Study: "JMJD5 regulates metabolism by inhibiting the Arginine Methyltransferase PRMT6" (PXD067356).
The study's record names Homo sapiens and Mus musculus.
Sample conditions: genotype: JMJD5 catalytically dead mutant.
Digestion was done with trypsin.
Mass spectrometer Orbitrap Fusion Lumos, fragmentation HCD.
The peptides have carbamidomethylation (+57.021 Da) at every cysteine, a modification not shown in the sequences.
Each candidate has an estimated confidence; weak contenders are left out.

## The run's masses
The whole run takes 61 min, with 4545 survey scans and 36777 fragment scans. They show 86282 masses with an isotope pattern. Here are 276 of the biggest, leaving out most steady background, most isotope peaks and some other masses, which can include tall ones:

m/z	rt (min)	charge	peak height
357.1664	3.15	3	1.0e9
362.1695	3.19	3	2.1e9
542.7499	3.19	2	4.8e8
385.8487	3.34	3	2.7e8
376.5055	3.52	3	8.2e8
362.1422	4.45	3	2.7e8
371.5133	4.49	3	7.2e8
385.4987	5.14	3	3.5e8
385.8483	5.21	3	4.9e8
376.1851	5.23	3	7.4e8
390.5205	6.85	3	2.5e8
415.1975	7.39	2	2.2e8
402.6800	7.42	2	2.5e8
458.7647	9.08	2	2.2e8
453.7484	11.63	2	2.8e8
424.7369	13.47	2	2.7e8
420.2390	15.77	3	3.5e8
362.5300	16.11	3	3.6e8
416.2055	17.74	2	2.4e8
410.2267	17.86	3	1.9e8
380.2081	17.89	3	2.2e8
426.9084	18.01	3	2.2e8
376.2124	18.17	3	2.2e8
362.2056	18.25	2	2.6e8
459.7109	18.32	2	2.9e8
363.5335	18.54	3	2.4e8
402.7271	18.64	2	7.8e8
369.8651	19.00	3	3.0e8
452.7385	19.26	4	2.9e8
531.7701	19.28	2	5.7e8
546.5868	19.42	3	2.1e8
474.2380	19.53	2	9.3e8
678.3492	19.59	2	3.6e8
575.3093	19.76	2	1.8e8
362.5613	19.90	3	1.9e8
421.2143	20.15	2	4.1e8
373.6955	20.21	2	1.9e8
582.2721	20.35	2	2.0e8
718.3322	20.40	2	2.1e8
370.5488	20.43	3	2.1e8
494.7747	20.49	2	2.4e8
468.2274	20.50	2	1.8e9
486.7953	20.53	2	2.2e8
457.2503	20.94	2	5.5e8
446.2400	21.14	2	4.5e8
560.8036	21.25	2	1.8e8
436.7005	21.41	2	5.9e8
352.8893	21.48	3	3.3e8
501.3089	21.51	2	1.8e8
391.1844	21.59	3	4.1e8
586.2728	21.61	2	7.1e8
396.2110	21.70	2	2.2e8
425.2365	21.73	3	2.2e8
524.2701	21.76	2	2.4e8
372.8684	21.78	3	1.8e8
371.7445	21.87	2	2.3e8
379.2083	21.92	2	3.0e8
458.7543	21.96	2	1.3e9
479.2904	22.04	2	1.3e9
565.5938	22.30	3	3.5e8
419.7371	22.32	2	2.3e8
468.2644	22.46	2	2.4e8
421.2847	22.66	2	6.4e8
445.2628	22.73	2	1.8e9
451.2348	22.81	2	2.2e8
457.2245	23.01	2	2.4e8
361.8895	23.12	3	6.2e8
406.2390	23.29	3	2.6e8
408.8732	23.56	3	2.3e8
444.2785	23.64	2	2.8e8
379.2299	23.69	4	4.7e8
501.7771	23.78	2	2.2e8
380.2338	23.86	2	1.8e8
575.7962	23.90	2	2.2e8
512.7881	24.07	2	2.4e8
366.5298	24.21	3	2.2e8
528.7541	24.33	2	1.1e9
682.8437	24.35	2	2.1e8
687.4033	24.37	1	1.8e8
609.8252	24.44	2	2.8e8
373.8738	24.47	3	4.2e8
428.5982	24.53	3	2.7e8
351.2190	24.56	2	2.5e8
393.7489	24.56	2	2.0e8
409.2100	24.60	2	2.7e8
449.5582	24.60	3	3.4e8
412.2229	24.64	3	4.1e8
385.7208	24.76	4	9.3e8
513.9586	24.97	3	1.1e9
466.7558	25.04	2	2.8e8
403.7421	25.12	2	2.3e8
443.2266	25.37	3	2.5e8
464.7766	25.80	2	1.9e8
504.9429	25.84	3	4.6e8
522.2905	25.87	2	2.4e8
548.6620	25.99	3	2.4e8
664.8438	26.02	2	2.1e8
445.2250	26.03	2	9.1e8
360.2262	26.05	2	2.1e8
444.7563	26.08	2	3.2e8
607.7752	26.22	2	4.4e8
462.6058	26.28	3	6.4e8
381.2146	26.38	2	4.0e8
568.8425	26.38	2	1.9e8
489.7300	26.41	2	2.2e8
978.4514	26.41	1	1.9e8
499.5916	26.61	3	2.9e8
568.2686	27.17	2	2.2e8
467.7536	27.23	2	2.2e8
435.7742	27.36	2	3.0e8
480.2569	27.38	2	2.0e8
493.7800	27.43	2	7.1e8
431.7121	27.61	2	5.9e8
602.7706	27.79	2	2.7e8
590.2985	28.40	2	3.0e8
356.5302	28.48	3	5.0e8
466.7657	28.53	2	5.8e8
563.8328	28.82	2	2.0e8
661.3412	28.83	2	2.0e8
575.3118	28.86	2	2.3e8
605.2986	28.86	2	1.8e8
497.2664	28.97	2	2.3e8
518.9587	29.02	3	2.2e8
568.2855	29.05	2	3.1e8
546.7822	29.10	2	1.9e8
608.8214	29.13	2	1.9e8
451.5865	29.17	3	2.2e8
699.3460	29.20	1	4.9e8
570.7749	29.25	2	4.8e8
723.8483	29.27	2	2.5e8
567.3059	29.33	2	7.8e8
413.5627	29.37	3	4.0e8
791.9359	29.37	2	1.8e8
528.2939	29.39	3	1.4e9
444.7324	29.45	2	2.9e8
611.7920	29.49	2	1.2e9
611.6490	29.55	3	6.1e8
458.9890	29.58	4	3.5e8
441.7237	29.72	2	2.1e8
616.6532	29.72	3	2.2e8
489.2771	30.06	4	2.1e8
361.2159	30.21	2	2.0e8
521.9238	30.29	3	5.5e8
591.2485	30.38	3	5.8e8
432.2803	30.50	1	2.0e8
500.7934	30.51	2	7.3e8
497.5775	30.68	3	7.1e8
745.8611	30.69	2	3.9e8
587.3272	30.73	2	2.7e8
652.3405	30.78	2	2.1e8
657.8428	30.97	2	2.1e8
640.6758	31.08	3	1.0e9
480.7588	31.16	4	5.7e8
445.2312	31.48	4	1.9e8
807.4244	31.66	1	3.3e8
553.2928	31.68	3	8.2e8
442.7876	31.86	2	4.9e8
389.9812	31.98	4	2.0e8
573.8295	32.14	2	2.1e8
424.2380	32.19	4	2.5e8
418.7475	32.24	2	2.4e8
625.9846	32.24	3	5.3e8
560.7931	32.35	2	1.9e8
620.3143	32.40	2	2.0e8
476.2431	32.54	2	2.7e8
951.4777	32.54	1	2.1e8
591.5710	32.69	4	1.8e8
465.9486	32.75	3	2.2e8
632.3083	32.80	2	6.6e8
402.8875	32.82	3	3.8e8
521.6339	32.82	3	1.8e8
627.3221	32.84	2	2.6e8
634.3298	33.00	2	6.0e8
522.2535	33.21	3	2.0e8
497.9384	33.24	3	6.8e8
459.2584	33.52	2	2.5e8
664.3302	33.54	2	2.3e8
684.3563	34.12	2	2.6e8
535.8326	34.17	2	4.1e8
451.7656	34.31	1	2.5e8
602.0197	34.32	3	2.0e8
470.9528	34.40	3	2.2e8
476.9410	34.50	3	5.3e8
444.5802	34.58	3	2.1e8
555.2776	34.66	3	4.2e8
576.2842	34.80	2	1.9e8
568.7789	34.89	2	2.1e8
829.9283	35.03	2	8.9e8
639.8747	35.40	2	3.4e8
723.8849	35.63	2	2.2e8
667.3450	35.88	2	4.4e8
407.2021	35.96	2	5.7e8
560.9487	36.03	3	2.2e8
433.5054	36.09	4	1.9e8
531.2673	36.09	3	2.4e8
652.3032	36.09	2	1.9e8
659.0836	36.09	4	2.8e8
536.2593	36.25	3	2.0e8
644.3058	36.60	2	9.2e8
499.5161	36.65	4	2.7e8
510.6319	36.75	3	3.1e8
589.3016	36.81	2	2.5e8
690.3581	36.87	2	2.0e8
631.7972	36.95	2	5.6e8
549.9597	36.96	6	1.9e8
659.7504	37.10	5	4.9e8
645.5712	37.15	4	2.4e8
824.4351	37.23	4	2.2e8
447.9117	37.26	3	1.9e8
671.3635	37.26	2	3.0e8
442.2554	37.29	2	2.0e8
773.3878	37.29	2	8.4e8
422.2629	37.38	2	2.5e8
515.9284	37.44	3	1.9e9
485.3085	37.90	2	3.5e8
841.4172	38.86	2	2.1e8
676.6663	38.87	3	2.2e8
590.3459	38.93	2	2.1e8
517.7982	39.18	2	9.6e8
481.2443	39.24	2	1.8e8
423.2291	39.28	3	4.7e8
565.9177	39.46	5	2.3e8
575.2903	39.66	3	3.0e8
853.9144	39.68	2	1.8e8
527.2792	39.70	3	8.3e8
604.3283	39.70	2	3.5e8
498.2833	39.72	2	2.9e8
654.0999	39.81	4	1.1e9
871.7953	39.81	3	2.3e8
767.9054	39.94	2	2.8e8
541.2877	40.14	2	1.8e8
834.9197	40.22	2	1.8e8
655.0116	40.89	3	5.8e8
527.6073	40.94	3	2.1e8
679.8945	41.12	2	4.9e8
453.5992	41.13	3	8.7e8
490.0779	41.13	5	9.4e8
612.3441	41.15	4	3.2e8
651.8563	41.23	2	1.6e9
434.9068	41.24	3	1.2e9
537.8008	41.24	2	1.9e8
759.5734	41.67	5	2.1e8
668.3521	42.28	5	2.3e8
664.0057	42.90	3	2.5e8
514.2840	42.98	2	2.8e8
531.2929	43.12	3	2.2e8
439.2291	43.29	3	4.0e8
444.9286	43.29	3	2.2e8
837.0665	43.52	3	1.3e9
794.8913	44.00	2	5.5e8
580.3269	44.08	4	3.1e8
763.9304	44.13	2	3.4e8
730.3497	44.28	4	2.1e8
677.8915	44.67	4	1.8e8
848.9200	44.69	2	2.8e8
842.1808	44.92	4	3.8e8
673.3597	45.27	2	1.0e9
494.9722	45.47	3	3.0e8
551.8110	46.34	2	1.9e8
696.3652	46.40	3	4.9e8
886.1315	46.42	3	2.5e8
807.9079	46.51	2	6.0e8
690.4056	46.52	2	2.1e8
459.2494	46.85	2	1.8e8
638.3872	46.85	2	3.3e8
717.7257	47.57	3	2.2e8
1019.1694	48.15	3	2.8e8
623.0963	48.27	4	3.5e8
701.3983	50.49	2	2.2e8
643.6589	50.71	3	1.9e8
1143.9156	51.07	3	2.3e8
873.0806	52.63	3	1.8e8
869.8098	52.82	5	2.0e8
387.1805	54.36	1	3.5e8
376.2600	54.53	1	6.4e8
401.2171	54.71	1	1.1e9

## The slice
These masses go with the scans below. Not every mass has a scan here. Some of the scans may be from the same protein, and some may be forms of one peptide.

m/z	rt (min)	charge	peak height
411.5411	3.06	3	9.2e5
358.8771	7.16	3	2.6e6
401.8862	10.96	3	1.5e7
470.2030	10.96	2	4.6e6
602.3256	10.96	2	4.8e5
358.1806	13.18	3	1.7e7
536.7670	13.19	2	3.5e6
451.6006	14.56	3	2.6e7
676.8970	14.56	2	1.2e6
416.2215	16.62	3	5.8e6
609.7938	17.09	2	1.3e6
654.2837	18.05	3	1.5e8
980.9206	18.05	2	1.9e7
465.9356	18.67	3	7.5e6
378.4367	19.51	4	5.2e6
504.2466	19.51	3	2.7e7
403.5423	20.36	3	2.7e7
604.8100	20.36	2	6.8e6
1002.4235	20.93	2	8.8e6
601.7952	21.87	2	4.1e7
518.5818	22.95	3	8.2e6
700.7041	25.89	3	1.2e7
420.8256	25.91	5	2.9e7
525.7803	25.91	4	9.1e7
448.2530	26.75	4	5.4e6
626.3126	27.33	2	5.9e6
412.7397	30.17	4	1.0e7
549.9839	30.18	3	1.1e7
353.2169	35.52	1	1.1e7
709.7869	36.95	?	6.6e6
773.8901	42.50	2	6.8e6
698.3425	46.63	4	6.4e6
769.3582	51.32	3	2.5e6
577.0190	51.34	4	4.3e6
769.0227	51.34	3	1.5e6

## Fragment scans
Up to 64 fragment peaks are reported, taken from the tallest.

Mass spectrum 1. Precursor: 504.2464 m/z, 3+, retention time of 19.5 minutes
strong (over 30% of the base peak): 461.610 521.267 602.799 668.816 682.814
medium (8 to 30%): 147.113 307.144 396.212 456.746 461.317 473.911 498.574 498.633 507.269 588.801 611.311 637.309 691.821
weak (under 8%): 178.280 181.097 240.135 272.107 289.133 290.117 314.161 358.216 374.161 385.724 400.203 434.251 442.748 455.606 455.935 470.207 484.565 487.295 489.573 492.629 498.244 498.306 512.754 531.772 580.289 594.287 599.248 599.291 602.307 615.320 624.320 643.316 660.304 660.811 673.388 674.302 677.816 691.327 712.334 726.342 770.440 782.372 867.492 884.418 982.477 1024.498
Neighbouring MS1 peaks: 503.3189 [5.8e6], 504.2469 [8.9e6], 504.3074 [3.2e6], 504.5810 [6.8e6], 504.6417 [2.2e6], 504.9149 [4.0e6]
Candidate sequences: {"RGCPRTALEYCK": "firm"}
Peak identities:
- y1, 147.113
- y2, 307.144
- y3, 470.207
- y4, 599.248
- y5, 712.334
- y7, 884.418
- y11++, 677.816
- b3, 374.161
- b5++, 314.161
- b7++, 400.203
- b8++, 456.746
- b9++, 521.267
- b10++, 602.799
- b11++, 682.814
- y2-H2O, 289.133
- y2-NH3, 290.117
- y11-H2O++, 668.816
- b7-NH3, 782.372
- b9-NH3, 1024.498
- b9-NH3++, 512.754
- b10-NH3++, 594.287
- b11-NH3++, 674.302
- parent-H2O+++, 498.244
- parent-NH3+++, 498.574

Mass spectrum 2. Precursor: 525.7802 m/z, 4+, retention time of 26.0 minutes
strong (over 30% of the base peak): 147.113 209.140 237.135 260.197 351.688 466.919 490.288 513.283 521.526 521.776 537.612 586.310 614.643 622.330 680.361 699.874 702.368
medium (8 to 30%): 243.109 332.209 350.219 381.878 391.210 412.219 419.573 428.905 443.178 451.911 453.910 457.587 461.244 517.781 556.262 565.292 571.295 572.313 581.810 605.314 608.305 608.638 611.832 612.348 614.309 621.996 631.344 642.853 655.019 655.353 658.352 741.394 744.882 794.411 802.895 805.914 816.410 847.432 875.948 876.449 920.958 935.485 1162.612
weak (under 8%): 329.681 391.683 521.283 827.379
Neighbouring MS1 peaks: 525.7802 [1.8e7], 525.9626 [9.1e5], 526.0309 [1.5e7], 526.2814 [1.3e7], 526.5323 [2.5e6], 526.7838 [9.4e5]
Candidate sequences: {"HVLYVEHRHLNPDTELK": "firm"}
Peak identities:
- y1, 147.113
- y2, 260.197
- y4, 490.288
- y5, 605.314
- y6, 702.368
- y6++, 351.688
- y7, 816.410
- y10++, 611.832
- y11++, 680.361
- y11+++, 453.910
- y12++, 744.882
- y13++, 794.411
- y14++, 875.948
- y15+++, 621.996
- y16+++, 655.019
- b2, 237.135
- b3, 350.219
- b4, 513.283
- b5, 612.348
- b6, 741.394
- b8++, 517.781
- b9++, 586.310
- b9+++, 391.210
- b10++, 642.853
- b10+++, 428.905
- b11++, 699.874
- b11+++, 466.919
- b13++, 805.914
- b13+++, 537.612
- b14+++, 571.295
- b15++, 920.958
- b15+++, 614.309
- b3-H2O, 332.209
- b14-H2O++, 847.432
- a2, 209.140
- parent-H2O++++, 521.283
- parent-NH3++++, 521.526
- PDTE internal, 443.178
- PDTEL internal, 556.262
- parent-NH3++++ M+1, 521.776
- b15+++ M+1, 614.643
- y15+++ M+1, 622.330
- y16+++ M+1, 655.353
- y14++ M+1, 876.449

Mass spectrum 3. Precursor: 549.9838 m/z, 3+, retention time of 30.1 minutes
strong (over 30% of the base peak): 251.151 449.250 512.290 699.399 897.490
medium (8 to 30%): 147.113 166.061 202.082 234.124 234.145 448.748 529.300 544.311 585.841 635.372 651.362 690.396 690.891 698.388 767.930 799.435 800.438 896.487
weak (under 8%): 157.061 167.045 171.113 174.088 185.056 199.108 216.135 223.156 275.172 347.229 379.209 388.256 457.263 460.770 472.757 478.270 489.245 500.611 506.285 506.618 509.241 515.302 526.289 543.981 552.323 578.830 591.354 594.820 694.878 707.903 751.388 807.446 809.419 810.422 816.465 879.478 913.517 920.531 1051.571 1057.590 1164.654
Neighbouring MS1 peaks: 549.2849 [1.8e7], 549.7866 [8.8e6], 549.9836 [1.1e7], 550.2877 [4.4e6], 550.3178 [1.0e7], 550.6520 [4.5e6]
Candidate sequences: {"IHQIRSPPQLMLSK": "firm"}
Peak identities:
- y1, 147.113
- y2, 234.145
- y3, 347.229
- y4, 478.270
- y5, 591.354
- y7, 816.465
- y8, 913.517
- y8++, 457.263
- y10++, 578.830
- y11++, 635.372
- y12++, 699.399
- y13++, 767.930
- y13+++, 512.290
- b2, 251.151
- b3, 379.209
- b9, 1057.590
- b9++, 529.300
- b10++, 585.841
- b11++, 651.362
- b12++, 707.903
- y2-H2O, 216.135
- y7-NH3, 799.435
- y8-NH3, 896.487
- y8-NH3++, 448.748
- y12-H2O++, 690.396
- y12-NH3++, 690.891
- a2, 223.156
- parent-H2O+++, 543.981
- parent-NH3+++, 544.311

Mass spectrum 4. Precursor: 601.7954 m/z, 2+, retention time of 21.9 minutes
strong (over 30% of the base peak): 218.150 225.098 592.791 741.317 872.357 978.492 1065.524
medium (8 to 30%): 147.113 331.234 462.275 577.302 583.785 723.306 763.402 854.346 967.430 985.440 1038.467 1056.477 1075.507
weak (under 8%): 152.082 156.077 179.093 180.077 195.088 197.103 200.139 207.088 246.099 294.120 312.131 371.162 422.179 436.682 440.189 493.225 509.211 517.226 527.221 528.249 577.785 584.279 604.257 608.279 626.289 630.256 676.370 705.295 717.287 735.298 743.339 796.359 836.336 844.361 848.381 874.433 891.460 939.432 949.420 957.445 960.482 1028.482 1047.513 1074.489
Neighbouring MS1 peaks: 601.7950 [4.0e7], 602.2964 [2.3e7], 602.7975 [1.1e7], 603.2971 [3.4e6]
Candidate sequences: {"HSSQSVDMLAK": "firm"}
Peak identities:
- y1, 147.113
- y2, 218.150
- y3, 331.234
- y4, 462.275
- y5, 577.302
- y6, 676.370
- y7, 763.402
- y8, 891.460
- y9, 978.492
- y10, 1065.524
- b2, 225.098
- b3, 312.131
- b4, 440.189
- b5, 527.221
- b6, 626.289
- b7, 741.317
- b7++, 371.162
- b8, 872.357
- b8++, 436.682
- b9, 985.440
- b9++, 493.225
- b10, 1056.477
- y2-H2O, 200.139
- y8-NH3, 874.433
- y9-H2O, 960.482
- y10-H2O, 1047.513
- b2-H2O, 207.088
- b3-H2O, 294.120
- b4-H2O, 422.179
- b5-H2O, 509.211
- b6-H2O, 608.279
- b7-H2O, 723.306
- b8-H2O, 854.346
- b9-H2O, 967.430
- b10-H2O, 1038.467
- a2, 197.103
- a8, 844.361
- a9, 957.445
- a10, 1028.482
- parent-H2O++, 592.791

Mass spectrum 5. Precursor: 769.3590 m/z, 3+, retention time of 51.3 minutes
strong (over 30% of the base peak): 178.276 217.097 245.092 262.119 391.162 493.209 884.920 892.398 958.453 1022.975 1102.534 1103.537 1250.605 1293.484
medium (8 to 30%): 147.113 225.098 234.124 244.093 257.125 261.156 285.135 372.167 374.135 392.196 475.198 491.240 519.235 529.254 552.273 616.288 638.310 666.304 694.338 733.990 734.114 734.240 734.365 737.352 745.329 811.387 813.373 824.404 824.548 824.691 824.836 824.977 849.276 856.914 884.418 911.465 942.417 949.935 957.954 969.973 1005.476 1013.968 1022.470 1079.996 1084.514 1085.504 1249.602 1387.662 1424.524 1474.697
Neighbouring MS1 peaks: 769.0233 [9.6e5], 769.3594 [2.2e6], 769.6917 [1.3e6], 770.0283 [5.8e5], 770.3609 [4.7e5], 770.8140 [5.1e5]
Candidate sequences: {"FNEFFFSHFPLFESHMNK picked at isotope +1": "firm"}
Peak identities:
- y1, 147.113
- y2, 261.156
- y3, 392.196
- y4, 529.254
- y5, 616.288
- y6, 745.329
- y7, 892.398
- y8, 1005.476
- y9, 1102.534
- y10, 1249.602
- y12++, 737.352
- y14++, 884.418
- y15++, 957.954
- y16++, 1022.470
- b2, 262.119
- b3, 391.162
- y9-NH3, 1085.504
- b2-NH3, 245.092
- b3-NH3, 374.135
- a2, 234.124
- SH internal, 225.098
- NE internal, 244.093
- HF internal, 285.135
- FSH internal, 372.167
- FFSH internal, 519.235
- y14++ M+1, 884.920
- y15++ M+1, 958.453
- y16++ M+1, 1022.975
- y9 M+1, 1103.537
- y10 M+1, 1250.605

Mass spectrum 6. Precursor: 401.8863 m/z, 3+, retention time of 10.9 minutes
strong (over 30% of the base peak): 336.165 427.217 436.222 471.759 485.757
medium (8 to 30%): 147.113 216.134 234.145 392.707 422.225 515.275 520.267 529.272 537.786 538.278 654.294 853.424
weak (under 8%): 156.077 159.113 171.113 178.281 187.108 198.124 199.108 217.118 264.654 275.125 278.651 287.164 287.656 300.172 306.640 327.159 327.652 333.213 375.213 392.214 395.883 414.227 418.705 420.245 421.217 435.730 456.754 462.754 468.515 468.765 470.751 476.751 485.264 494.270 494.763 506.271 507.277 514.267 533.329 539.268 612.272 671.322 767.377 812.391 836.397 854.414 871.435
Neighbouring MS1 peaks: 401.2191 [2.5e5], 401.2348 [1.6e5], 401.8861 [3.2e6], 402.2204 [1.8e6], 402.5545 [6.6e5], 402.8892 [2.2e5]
Candidate sequences: {"RRNEDISVSK": "firm"}
Peak identities:
- y1, 147.113
- y2, 234.145
- y3, 333.213
- y4, 420.245
- y5, 533.329
- b4++, 278.651
- b5, 671.322
- b5++, 336.165
- b6++, 392.707
- b7, 871.435
- b7++, 436.222
- b8++, 485.757
- b9++, 529.272
- y2-H2O, 216.134
- y2-NH3, 217.118
- y9-H2O++, 515.275
- b4-NH3, 539.268
- b5-NH3, 654.294
- b5-H2O++, 327.159
- b5-NH3++, 327.652
- b6-NH3, 767.377
- b7-H2O, 853.424
- b7-NH3, 854.414
- b7-H2O++, 427.217
- b8-H2O++, 476.751
- b9-H2O++, 520.267
- parent-H2O+++, 395.883
- SV-CO internal, 159.113
- SV internal, 187.108

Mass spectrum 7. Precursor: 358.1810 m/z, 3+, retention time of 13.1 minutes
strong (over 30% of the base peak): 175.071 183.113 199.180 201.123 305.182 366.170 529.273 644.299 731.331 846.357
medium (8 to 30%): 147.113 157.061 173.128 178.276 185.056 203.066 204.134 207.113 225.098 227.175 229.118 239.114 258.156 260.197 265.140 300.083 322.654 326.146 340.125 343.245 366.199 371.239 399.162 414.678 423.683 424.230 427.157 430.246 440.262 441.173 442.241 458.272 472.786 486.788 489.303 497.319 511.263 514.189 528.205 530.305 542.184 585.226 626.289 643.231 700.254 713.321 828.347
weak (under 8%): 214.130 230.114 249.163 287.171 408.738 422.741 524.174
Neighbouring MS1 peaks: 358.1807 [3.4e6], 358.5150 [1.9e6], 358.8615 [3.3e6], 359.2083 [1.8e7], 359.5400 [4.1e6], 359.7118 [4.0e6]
Candidate sequences: {"LLDSDSHTGK": "firm"}
Peak identities:
- y1, 147.113
- y2, 204.134
- y3, 305.182
- y4, 442.241
- y5, 529.273
- y5++, 265.140
- y6, 644.299
- y6++, 322.654
- y7, 731.331
- y7++, 366.170
- y8, 846.357
- y8++, 423.683
- b2, 227.175
- y3-H2O, 287.171
- y4-H2O, 424.230
- y5-H2O, 511.263
- y6-H2O, 626.289
- y7-H2O, 713.321
- y8-H2O, 828.347
- y8-H2O++, 414.678
- a2, 199.180
- DS-CO internal, 175.071
- DS-H2O internal, 185.056
- LD-CO internal, 201.123
- DS internal, 203.066
- SH internal, 225.098
- LD internal, 229.118
- HT internal, 239.114
- SHT internal, 326.146
- DSH internal, 340.125
- SDSH internal, 427.157
- DSHT internal, 441.173

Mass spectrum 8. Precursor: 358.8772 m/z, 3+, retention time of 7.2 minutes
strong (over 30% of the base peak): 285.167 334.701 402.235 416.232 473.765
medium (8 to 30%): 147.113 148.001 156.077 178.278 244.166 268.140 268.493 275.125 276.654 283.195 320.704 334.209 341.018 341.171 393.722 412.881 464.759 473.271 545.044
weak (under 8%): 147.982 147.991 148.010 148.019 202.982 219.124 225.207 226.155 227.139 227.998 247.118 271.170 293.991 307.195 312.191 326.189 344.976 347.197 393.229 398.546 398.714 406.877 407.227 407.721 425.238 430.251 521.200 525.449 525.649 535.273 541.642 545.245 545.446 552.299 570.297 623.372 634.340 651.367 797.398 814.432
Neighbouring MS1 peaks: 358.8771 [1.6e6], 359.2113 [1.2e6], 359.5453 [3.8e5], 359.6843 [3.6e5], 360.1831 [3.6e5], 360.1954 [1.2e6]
Candidate sequences: {"QRQRVYPK": "fair"}
Peak identities:
- y1, 147.113
- y2, 244.166
- y3, 407.227
- b2, 285.167
- b5++, 334.701
- b6++, 416.232
- b7++, 464.759
- y2-H2O, 226.155
- y2-NH3, 227.139
- b2-NH3, 268.140
- b4-NH3, 552.299
- b4-NH3++, 276.654
- b5-NH3, 651.367
- b5-NH3++, 326.189
- b6-NH3, 814.432
- b6-NH3++, 407.721

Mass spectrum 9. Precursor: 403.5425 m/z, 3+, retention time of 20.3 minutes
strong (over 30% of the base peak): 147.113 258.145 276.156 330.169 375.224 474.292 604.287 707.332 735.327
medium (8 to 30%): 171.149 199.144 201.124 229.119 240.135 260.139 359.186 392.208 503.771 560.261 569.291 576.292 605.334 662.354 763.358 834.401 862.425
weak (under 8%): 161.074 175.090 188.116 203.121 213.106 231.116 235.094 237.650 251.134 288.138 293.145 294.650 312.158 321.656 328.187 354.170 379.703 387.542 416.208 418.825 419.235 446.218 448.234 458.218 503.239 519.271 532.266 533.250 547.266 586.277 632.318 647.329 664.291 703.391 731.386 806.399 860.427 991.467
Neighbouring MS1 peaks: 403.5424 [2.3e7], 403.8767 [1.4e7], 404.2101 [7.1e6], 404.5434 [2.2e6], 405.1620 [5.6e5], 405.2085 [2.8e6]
Candidate sequences: {"AMRSTGMVVEK": "firm"}
Peak identities:
- y1, 147.113
- y2, 276.156
- y3, 375.224
- y3++, 188.116
- y4, 474.292
- y4++, 237.650
- y5, 605.334
- y6, 662.354
- y9++, 503.771
- y10++, 569.291
- b3, 359.186
- b4, 446.218
- b5, 547.266
- b6, 604.287
- b7, 735.327
- b8, 834.401
- y2-H2O, 258.145
- b6-H2O, 586.277
- a2, 175.090
- a5, 519.271
- a6, 576.292
- a7, 707.332
- a8, 806.399
- VV-CO internal, 171.149
- VV internal, 199.144
- VE-CO internal, 201.124
- MV-CO internal, 203.121
- VE internal, 229.119
- MV internal, 231.116
- GMV internal, 288.138
- VVE internal, 328.187

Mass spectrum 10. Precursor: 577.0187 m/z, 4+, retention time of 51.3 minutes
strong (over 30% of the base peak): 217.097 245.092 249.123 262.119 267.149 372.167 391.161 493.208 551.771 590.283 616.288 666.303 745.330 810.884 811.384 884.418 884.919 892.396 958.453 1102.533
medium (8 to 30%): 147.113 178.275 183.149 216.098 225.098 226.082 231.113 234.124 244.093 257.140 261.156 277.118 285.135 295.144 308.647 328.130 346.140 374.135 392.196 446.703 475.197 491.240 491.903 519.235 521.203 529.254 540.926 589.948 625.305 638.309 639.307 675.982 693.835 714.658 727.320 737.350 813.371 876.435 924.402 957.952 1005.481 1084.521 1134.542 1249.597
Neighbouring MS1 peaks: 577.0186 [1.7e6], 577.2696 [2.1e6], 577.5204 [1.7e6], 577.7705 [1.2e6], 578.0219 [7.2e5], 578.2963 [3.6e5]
Candidate sequences: {"FNEFFFSHFPLFESHMNK": "firm"}
Peak identities:
- y1, 147.113
- y2, 261.156
- y3, 392.196
- y4, 529.254
- y5, 616.288
- y5++, 308.647
- y6, 745.330
- y7, 892.396
- y7++, 446.703
- y8, 1005.481
- y9, 1102.533
- y9++, 551.771
- y10, 1249.597
- y10++, 625.305
- y11++, 693.835
- y12++, 737.350
- y12+++, 491.903
- y13++, 810.884
- y13+++, 540.926
- y14++, 884.418
- y14+++, 589.948
- y15++, 957.952
- b2, 262.119
- b3, 391.161
- y6-H2O, 727.320
- y9-H2O, 1084.521
- b2-NH3, 245.092
- b3-NH3, 374.135
- b4-NH3, 521.203
- a2, 234.124
- NE-CO internal, 216.098
- SH internal, 225.098
- NE-H2O internal, 226.082
- NE internal, 244.093
- EF-CO internal, 249.123
- HF-CO internal, 257.140
- FF-CO internal, 267.149
- EF internal, 277.118
- HF internal, 285.135
- FF internal, 295.144
- FSH internal, 372.167
- FFSH internal, 519.235
- y14+++ M+1, 590.283
- y13++ M+1, 811.384
- y14++ M+1, 884.919
- y15++ M+1, 958.453

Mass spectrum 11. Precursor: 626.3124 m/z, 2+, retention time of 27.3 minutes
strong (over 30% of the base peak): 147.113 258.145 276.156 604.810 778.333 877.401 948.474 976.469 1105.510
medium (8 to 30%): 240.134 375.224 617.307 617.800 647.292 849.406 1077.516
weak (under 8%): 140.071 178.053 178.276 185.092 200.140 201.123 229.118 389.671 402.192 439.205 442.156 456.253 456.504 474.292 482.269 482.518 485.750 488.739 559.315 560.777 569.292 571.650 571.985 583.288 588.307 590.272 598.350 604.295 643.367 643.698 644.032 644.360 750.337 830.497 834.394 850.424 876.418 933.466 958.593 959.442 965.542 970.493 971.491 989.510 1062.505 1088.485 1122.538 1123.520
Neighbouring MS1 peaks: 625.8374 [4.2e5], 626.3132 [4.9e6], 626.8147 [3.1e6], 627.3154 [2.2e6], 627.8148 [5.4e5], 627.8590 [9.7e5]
Against scan 9, the neutral mass is about 43.00 Da heavier. Recurring here: scan 9's y1, y2, y3, y4 and y10++. Shifted by that mass: scan 9's b3 to 402.192, b5 to 590.272, b6 to 647.292, b7 to 778.333, b8 to 877.401.
Candidate sequences: {"(carb)-AMRSTGMVVEK": "good"}
Peak identities:
- y1, 147.113
- y2, 276.156
- y3, 375.224
- y4, 474.292
- y10++, 569.292
- b3, 402.192
- b5, 590.272
- b6, 647.292
- b7, 778.333
- b7++, 389.671
- b8, 877.401
- b8++, 439.205
- b9, 976.469
- b9++, 488.739
- b10, 1105.510
- y2-H2O, 258.145
- y5-NH3, 588.307
- y9-NH3, 989.510
- y10-NH3++, 560.777
- b9-NH3, 959.442
- b10-NH3, 1088.485
- a7, 750.337
- a8, 849.406
- a9, 948.474
- a10, 1077.516
- parent-H2O++, 617.307
- parent-NH3++, 617.800
- VE-CO internal, 201.123
- VE internal, 229.118

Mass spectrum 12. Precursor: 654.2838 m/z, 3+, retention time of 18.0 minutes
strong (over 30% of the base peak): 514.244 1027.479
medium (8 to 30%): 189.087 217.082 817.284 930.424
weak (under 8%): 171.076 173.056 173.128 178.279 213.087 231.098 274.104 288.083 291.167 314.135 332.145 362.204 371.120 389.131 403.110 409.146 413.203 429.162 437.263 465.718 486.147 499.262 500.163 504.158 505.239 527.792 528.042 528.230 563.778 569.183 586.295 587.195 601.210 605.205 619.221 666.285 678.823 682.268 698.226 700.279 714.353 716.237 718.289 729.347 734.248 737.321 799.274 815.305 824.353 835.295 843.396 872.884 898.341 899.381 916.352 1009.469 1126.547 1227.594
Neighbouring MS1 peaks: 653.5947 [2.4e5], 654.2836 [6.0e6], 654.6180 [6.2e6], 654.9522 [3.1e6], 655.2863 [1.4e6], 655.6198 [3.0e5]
Candidate sequences: {"TDGDDTETVPSEQSHASGK": "firm"}
Peak identities:
- y3, 291.167
- y4, 362.204
- y5, 499.262
- y6, 586.295
- y7, 714.353
- y8, 843.396
- y9, 930.424
- y9++, 465.718
- y10, 1027.479
- y10++, 514.244
- y11, 1126.547
- y11++, 563.778
- y12, 1227.594
- y13++, 678.823
- y14++, 729.347
- y17++, 872.884
- b2, 217.082
- b3, 274.104
- b4, 389.131
- b5, 504.158
- b6, 605.205
- b7, 734.248
- b8, 835.295
- y10-H2O, 1009.469
- y10-H2O++, 505.239
- b4-H2O, 371.120
- b5-H2O, 486.147
- b6-H2O, 587.195
- b7-H2O, 716.237
- b8-H2O, 817.284
- b9-H2O, 916.352
- a2, 189.087
- DG internal, 173.056
- TE-H2O internal, 213.087
- TE internal, 231.098
- DGD internal, 288.083
- PSE internal, 314.135
- TET internal, 332.145
- DGDD internal, 403.110
- VPSE internal, 413.203
- PSEQSH internal, 666.285

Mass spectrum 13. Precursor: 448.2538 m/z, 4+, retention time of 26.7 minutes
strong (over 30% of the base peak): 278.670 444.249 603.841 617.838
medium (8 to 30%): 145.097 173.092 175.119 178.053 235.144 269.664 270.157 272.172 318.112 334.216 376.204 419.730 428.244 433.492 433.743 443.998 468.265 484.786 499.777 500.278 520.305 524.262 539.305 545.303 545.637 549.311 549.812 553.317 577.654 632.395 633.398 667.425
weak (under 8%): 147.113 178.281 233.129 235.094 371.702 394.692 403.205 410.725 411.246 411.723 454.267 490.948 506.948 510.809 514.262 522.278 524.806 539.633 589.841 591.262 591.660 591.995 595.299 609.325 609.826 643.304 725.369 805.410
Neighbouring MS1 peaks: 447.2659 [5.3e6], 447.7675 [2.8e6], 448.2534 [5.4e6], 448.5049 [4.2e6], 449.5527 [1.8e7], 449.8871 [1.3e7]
Candidate sequences: {"RYFGARAILGEQRPR": "firm"}
Peak identities:
- y1, 175.119
- y2, 272.172
- y4++, 278.670
- y6++, 371.702
- y7++, 428.244
- y8++, 484.786
- y9++, 520.305
- y13+++, 490.948
- y14+++, 545.303
- b4, 524.262
- b5, 595.299
- b6++, 376.204
- b7++, 411.723
- b8++, 468.265
- b9++, 524.806
- b10++, 553.317
- b11++, 617.838
- b13+++, 506.948
- b14+++, 539.305
- y3-NH3, 411.246
- y4-NH3++, 270.157
- y6-NH3, 725.369
- y7-NH3++, 419.730
- y10-NH3++, 589.841
- b7-NH3, 805.410
- b7-NH3++, 403.205
- b11-NH3++, 609.325
- parent-NH3++++, 443.998
- parent-NH3++++ M+1, 444.249
- y14+++ M+1, 545.637
- b11-NH3++ M+1, 609.826

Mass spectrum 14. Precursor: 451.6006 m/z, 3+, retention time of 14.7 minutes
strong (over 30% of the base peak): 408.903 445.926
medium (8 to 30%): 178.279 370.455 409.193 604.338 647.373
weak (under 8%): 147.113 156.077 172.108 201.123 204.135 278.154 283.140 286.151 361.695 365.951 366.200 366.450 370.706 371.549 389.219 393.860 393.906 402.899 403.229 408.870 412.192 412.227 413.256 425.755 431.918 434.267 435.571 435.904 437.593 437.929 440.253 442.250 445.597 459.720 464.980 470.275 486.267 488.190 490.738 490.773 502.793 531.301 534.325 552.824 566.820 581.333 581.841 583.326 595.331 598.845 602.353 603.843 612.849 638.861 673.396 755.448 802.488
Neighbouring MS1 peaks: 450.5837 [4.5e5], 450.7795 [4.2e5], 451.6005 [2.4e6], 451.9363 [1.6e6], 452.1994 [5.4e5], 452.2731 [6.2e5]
Candidate sequences: {"RELGVRRPGGAGK": "firm"}
Peak identities:
- y1, 147.113
- y2, 204.135
- y6, 486.267
- y11++, 534.325
- y12++, 598.845
- b2, 286.151
- b7++, 434.267
- b12++, 603.843
- b7-NH3++, 425.755
- b9-NH3++, 502.793
- b10-NH3++, 531.301
- b11-NH3++, 566.820
- b12-NH3++, 595.331
- parent-H2O+++, 445.597
- parent-NH3+++, 445.926
- PGGA internal, 283.140

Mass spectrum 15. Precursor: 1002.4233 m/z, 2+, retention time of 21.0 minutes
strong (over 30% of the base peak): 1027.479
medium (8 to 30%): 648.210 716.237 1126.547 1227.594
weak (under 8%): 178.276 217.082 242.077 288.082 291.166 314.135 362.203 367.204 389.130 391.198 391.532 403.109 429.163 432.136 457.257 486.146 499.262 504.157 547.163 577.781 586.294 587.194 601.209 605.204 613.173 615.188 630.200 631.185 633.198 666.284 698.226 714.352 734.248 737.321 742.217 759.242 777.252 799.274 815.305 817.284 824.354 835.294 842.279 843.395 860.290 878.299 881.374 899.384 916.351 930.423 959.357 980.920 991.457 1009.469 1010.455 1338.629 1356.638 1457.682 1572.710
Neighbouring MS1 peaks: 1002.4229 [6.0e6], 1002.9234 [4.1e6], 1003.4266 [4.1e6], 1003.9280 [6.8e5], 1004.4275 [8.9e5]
Compared with scan 12, the neutral mass is about 43.00 Da heavier. Recurring here: scan 12's y5, y6, y7, y8, y9, y10, y11 and y12. Shifted by that mass: scan 12's b4 to 432.136, b5 to 547.163, b6 to 648.210, b7 to 777.252, b8 to 878.299.
Candidate sequences: {"(carb)-TDGDDTETVPSEQSHASGK": "good"}
Peak identities:
- y3, 291.166
- y4, 362.203
- y5, 499.262
- y6, 586.294
- y7, 714.352
- y8, 843.395
- y9, 930.423
- y10, 1027.479
- y11, 1126.547
- y12, 1227.594
- y13, 1356.638
- y14, 1457.682
- y15, 1572.710
- b4, 432.136
- b5, 547.163
- b6, 648.210
- b7, 777.252
- b8, 878.299
- y10-H2O, 1009.469
- y10-NH3, 1010.455
- y13-H2O, 1338.629
- b2-H2O, 242.077
- b6-H2O, 630.200
- b7-H2O, 759.242
- b8-H2O, 860.290
- b9-H2O, 959.357
- DT internal, 217.082
- DGD internal, 288.082
- PSE internal, 314.135
- GDDT internal, 389.130
- DGDD internal, 403.109
- PSEQSH internal, 666.284

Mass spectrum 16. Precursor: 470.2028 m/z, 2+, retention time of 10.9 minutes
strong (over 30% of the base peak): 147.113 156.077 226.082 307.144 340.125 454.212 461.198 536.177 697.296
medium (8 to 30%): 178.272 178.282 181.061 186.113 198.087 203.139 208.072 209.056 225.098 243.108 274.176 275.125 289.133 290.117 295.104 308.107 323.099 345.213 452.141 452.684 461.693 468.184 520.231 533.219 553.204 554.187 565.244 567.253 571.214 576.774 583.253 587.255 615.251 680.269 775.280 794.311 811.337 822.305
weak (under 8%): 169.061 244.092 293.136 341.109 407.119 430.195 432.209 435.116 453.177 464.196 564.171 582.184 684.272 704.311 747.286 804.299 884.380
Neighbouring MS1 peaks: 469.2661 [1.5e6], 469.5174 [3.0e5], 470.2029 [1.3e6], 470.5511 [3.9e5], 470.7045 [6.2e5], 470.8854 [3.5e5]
Candidate sequences: {"QNNEFCK": "firm"}
Peak identities:
- y1, 147.113
- y2, 307.144
- y3, 454.212
- y4, 583.253
- y5, 697.296
- y6, 811.337
- b2, 243.108
- y2-H2O, 289.133
- y2-NH3, 290.117
- y4-H2O, 565.244
- y5-NH3, 680.269
- y6-NH3, 794.311
- b2-H2O, 225.098
- b2-NH3, 226.082
- b3-NH3, 340.125
- b4-H2O, 468.184
- b5-H2O, 615.251
- b6-H2O, 775.280
- parent-H2O++, 461.198
- parent-NH3++, 461.693
- NE internal, 244.092
- FC internal, 308.107

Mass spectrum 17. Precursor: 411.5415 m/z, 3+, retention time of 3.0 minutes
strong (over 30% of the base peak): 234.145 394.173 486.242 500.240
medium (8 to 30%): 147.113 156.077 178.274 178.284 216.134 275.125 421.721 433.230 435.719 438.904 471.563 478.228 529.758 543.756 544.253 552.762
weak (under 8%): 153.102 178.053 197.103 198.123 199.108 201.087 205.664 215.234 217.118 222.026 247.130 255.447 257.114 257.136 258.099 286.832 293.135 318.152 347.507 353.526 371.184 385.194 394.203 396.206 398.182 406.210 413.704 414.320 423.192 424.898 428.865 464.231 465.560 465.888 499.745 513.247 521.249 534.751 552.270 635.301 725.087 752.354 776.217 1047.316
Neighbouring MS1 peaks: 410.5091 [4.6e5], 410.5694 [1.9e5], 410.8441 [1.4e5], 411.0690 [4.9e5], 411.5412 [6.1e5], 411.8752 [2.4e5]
Candidate sequences: {"(carb)-GRGQRGNTESK": "fair"}
Peak identities:
- y1, 147.113
- y2, 234.145
- y4, 464.231
- y6, 635.301
- y6++, 318.152
- y7++, 396.206
- b2, 257.136
- b7++, 385.194
- b8++, 435.719
- b9++, 500.240
- b10++, 543.756
- y2-H2O, 216.134
- y2-NH3, 217.118
- b7-NH3, 752.354
- b10-H2O++, 534.751
- b10++ M+1, 544.253

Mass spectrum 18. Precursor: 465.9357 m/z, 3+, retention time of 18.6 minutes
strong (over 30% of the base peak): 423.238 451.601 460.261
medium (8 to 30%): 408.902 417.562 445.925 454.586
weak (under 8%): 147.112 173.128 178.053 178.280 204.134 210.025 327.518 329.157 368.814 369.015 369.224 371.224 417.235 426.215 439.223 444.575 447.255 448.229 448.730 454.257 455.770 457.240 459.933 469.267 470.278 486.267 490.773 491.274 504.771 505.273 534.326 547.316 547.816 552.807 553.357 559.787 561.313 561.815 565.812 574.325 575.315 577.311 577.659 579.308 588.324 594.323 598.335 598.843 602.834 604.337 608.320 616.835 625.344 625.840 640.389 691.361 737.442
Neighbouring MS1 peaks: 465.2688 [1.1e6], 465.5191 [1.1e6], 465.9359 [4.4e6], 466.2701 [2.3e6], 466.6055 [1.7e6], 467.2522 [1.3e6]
Relative to scan 14, this peptide measures about 43.01 Da heavier. Recurring here: that scan's y1, y2, y6, y11++ and y12++. Moved by the same mass, divided by the ion's charge: that scan's b2 to 329.157, b7++ to 455.770, b12++ to 625.344.
Candidate sequences: {"(carb)-RELGVRRPGGAGK": "fair"}
Peak identities:
- y1, 147.112
- y2, 204.134
- y6, 486.267
- y11++, 534.326
- y12++, 598.843
- b2, 329.157
- b5, 598.335
- b7++, 455.770
- b10++, 561.313
- b12++, 625.344
- y10-NH3++, 469.267
- b7-NH3++, 447.255
- b10-NH3++, 552.807
- b11-NH3++, 588.324
- b12-NH3++, 616.835
- parent-H2O+++, 459.933
- parent-NH3+++, 460.261

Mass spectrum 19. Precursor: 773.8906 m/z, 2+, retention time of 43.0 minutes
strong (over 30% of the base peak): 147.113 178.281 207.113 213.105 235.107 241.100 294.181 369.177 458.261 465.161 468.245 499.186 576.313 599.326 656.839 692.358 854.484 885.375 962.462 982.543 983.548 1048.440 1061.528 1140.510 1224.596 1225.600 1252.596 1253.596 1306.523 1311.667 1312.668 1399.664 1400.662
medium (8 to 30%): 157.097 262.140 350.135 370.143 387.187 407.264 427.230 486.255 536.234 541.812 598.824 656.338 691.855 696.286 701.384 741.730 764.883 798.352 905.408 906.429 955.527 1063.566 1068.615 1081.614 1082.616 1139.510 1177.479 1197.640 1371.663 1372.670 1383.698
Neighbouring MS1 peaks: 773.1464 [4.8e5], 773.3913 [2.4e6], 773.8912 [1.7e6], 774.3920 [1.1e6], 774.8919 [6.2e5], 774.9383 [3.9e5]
Candidate sequences: {"(carb)-LETVVCTGSVPVDK": "good"}
Peak identities:
- y1, 147.113
- y2, 262.140
- y4, 458.261
- y7, 701.384
- y9, 962.462
- y10, 1061.528
- b1, 157.097
- b3, 387.187
- b4, 486.255
- b13, 1400.662
- y13-H2O, 1372.670
- b3-H2O, 369.177
- b4-H2O, 468.245
- parent-H2O++, 764.883

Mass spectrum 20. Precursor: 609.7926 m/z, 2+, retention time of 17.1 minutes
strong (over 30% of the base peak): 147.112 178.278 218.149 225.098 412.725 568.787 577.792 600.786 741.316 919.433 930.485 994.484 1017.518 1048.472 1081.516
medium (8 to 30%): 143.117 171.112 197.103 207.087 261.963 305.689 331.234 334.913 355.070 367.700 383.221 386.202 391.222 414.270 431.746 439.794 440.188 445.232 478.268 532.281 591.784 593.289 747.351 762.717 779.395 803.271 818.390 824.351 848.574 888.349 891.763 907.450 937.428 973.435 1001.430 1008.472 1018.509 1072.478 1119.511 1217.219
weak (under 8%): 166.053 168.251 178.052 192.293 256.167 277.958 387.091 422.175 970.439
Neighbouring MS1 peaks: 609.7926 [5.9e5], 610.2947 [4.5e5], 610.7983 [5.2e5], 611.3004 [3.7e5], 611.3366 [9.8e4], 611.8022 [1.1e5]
Relative to scan 4, the neutral mass is about 15.99 Da heavier. Shared peaks include that scan's b2, b4, b7, y1, y2 and y3. Shifted by that mass: that scan's b8 to 888.349, b9 to 1001.430, b10 to 1072.478, y4 to 478.268, y5 to 593.289.
Candidate sequences: {"HSSQSVDM(ox)LAK": "firm"}
Peak identities:
- y1, 147.112
- y2, 218.149
- y3, 331.234
- y4, 478.268
- y5, 593.289
- y7, 779.395
- y8, 907.450
- y9, 994.484
- y10, 1081.516
- b2, 225.098
- b4, 440.188
- b7, 741.316
- b8, 888.349
- b9, 1001.430
- b10, 1072.478
- y4-CH4SO, 414.270
- y9-CH4SO, 930.485
- y10-CH4SO, 1017.518
- b2-H2O, 207.087
- b4-H2O, 422.175
- b8-CH4SO, 824.351
- b9-CH4SO, 937.428
- b10-CH4SO, 1008.472
- a2, 197.103
- a9, 973.435
- parent-CH4SO++, 577.792
- parent-H2O++, 600.786

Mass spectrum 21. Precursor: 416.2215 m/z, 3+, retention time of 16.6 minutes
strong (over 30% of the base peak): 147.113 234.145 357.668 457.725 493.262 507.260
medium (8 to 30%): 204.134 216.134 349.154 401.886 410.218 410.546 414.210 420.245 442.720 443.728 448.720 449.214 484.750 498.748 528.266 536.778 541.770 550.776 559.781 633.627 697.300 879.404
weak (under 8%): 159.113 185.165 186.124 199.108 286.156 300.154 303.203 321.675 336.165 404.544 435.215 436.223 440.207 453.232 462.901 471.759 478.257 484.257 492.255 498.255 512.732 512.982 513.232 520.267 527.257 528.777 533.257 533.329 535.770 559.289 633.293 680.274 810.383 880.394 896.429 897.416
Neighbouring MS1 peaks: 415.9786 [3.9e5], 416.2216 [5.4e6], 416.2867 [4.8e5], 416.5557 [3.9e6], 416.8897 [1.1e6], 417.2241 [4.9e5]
Compared with scan 6, the neutral mass is about 43.01 Da heavier. The peaks in common include scan 6's y1, y2, y4 and y5. Moved by the same mass, divided by the ion's charge: that scan's b4++ to 300.154, b5++ to 357.668, b6++ to 414.210, b7++ to 457.725, b8++ to 507.260.
Candidate sequences: {"(carb)-RRNEDISVSK": "fair"}
Peak identities:
- y1, 147.113
- y2, 234.145
- y4, 420.245
- y5, 533.329
- b4++, 300.154
- b5++, 357.668
- b6++, 414.210
- b7++, 457.725
- b8++, 507.260
- b9++, 550.776
- y2-H2O, 216.134
- b3-NH3, 453.232
- b5-NH3, 697.300
- b5-NH3++, 349.154
- b6-NH3, 810.383
- b7-H2O, 896.429
- b7-NH3, 897.416
- b7-H2O++, 448.720
- b7-NH3++, 449.214
- b8-H2O++, 498.255
- b8-NH3++, 498.748
- b9-H2O++, 541.770
- parent-H2O+++, 410.218
- parent-NH3+++, 410.546

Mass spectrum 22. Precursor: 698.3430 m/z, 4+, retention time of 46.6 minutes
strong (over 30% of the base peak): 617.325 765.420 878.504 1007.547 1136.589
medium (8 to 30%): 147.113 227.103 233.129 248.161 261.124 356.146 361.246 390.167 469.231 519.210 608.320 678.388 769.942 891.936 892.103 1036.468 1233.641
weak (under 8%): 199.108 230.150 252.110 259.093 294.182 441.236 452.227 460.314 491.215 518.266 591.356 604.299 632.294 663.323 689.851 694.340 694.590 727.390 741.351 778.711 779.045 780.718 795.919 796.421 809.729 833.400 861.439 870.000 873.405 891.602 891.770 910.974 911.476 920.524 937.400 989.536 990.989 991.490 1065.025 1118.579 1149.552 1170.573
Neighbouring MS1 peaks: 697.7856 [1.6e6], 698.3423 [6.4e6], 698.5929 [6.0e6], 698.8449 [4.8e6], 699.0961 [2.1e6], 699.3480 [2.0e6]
Candidate sequences: {"HNLSPNFCVMHLEDRLQELYFK": "good"}
Peak identities:
- y1, 147.113
- y2, 294.182
- y11++, 727.390
- y12++, 795.919
- y13++, 861.439
- y14++, 910.974
- y15++, 990.989
- b2, 252.110
- b4, 452.227
- b6, 663.323
- b19+++, 778.711
- b19+++ M+1, 779.045
- y12++ M+1, 796.421
- y14++ M+1, 911.476
- y15++ M+1, 991.490

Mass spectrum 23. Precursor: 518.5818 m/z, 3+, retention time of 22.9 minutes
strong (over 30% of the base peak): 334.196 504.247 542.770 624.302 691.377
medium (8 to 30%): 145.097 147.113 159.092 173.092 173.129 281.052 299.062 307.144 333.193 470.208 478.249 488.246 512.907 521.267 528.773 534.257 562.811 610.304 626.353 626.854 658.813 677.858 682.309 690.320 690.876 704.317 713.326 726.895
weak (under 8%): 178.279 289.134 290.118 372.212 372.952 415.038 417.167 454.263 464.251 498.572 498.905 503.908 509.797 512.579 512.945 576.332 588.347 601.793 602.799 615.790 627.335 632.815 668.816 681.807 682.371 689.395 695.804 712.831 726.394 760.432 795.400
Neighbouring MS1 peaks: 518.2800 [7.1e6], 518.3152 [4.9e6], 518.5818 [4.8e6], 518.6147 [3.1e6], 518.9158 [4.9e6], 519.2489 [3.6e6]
Candidate sequences: {"(carb)-RGCPRTALEYCK": "speculative"}
Peak identities:
- y1, 147.113
- y2, 307.144
- y3, 470.208
- b3, 417.167
- b8++, 478.249
- b9++, 542.770
- b10++, 624.302
- b11++, 704.317
- y2-H2O, 289.134
- y2-NH3, 290.118
- y11-H2O++, 668.816
- b9-NH3++, 534.257
- b10-NH3++, 615.790
- b11-NH3++, 695.804
- parent-H2O+++, 512.579
- parent-NH3+++, 512.907

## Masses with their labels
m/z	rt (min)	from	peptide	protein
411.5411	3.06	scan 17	(carb)-GRGQRGNTESK (uncertain)	TCF25, if the peptide is right
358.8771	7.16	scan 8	QRQRVYPK (uncertain)	TCF25, if the peptide is right
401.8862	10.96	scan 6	RRNEDISVSK	FNIP1
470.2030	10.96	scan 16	QNNEFCK	FNIP1
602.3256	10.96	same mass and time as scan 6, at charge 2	RRNEDISVSK	FNIP1
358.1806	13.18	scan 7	LLDSDSHTGK	FNIP1
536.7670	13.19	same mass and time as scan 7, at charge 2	LLDSDSHTGK	FNIP1
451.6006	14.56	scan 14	RELGVRRPGGAGK	TCF25
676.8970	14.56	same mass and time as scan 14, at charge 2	RELGVRRPGGAGK	TCF25
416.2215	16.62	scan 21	(carb)-RRNEDISVSK (uncertain)	FNIP1, if the peptide is right
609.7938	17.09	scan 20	HSSQSVDM(ox)LAK	FNIP1
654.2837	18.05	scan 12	TDGDDTETVPSEQSHASGK	TCF25
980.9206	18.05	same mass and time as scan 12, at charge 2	TDGDDTETVPSEQSHASGK	TCF25
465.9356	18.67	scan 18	(carb)-RELGVRRPGGAGK (uncertain)	TCF25, if the peptide is right
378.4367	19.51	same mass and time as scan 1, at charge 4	RGCPRTALEYCK	TCF25
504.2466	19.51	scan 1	RGCPRTALEYCK	TCF25
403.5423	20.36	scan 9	AMRSTGMVVEK	FNIP1
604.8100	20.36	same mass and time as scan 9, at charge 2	AMRSTGMVVEK	FNIP1
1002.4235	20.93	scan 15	(carb)-TDGDDTETVPSEQSHASGK	TCF25
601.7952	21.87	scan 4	HSSQSVDMLAK	FNIP1
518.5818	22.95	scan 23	(carb)-RGCPRTALEYCK (only a guess)	TCF25, if the peptide is right
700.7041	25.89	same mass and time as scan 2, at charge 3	HVLYVEHRHLNPDTELK	TCF25
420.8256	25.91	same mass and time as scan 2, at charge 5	HVLYVEHRHLNPDTELK	TCF25
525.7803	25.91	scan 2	HVLYVEHRHLNPDTELK	TCF25
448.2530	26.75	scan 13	RYFGARAILGEQRPR	TCF25
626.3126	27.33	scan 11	(carb)-AMRSTGMVVEK	FNIP1
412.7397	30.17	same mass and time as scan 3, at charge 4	IHQIRSPPQLMLSK	FNIP1
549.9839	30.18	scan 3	IHQIRSPPQLMLSK	FNIP1
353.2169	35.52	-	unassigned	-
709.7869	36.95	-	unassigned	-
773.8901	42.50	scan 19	(carb)-LETVVCTGSVPVDK	FNIP1
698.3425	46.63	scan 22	HNLSPNFCVMHLEDRLQELYFK	FNIP1
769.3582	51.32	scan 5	FNEFFFSHFPLFESHMNK picked at isotope +1	FNIP1
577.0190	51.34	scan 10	FNEFFFSHFPLFESHMNK	FNIP1
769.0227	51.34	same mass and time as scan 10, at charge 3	FNEFFFSHFPLFESHMNK	FNIP1

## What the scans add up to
- Scans 1, 2, 12, 13, 14 and 15: 5 peptides of Ribosome quality control complex subunit TCF25 (TCF25, Q9BQ70). These scans cover residues 41-53, 106-124, 176-207 and 357-368 of its 676 residues. Scans 8, 17, 18 and 23 may belong here too.
- Scans 3, 4, 5, 6, 7, 9, 10, 11, 16, 19, 20 and 22: 9 peptides of Folliculin-interacting protein 1 (FNIP1, Q8TF40). These scans cover residues 65-74, 148-161, 348-365, 485-495, 678-691, 711-731, 880-886 and 1096-1117 of its 1166 residues. Scan 21 may belong here too.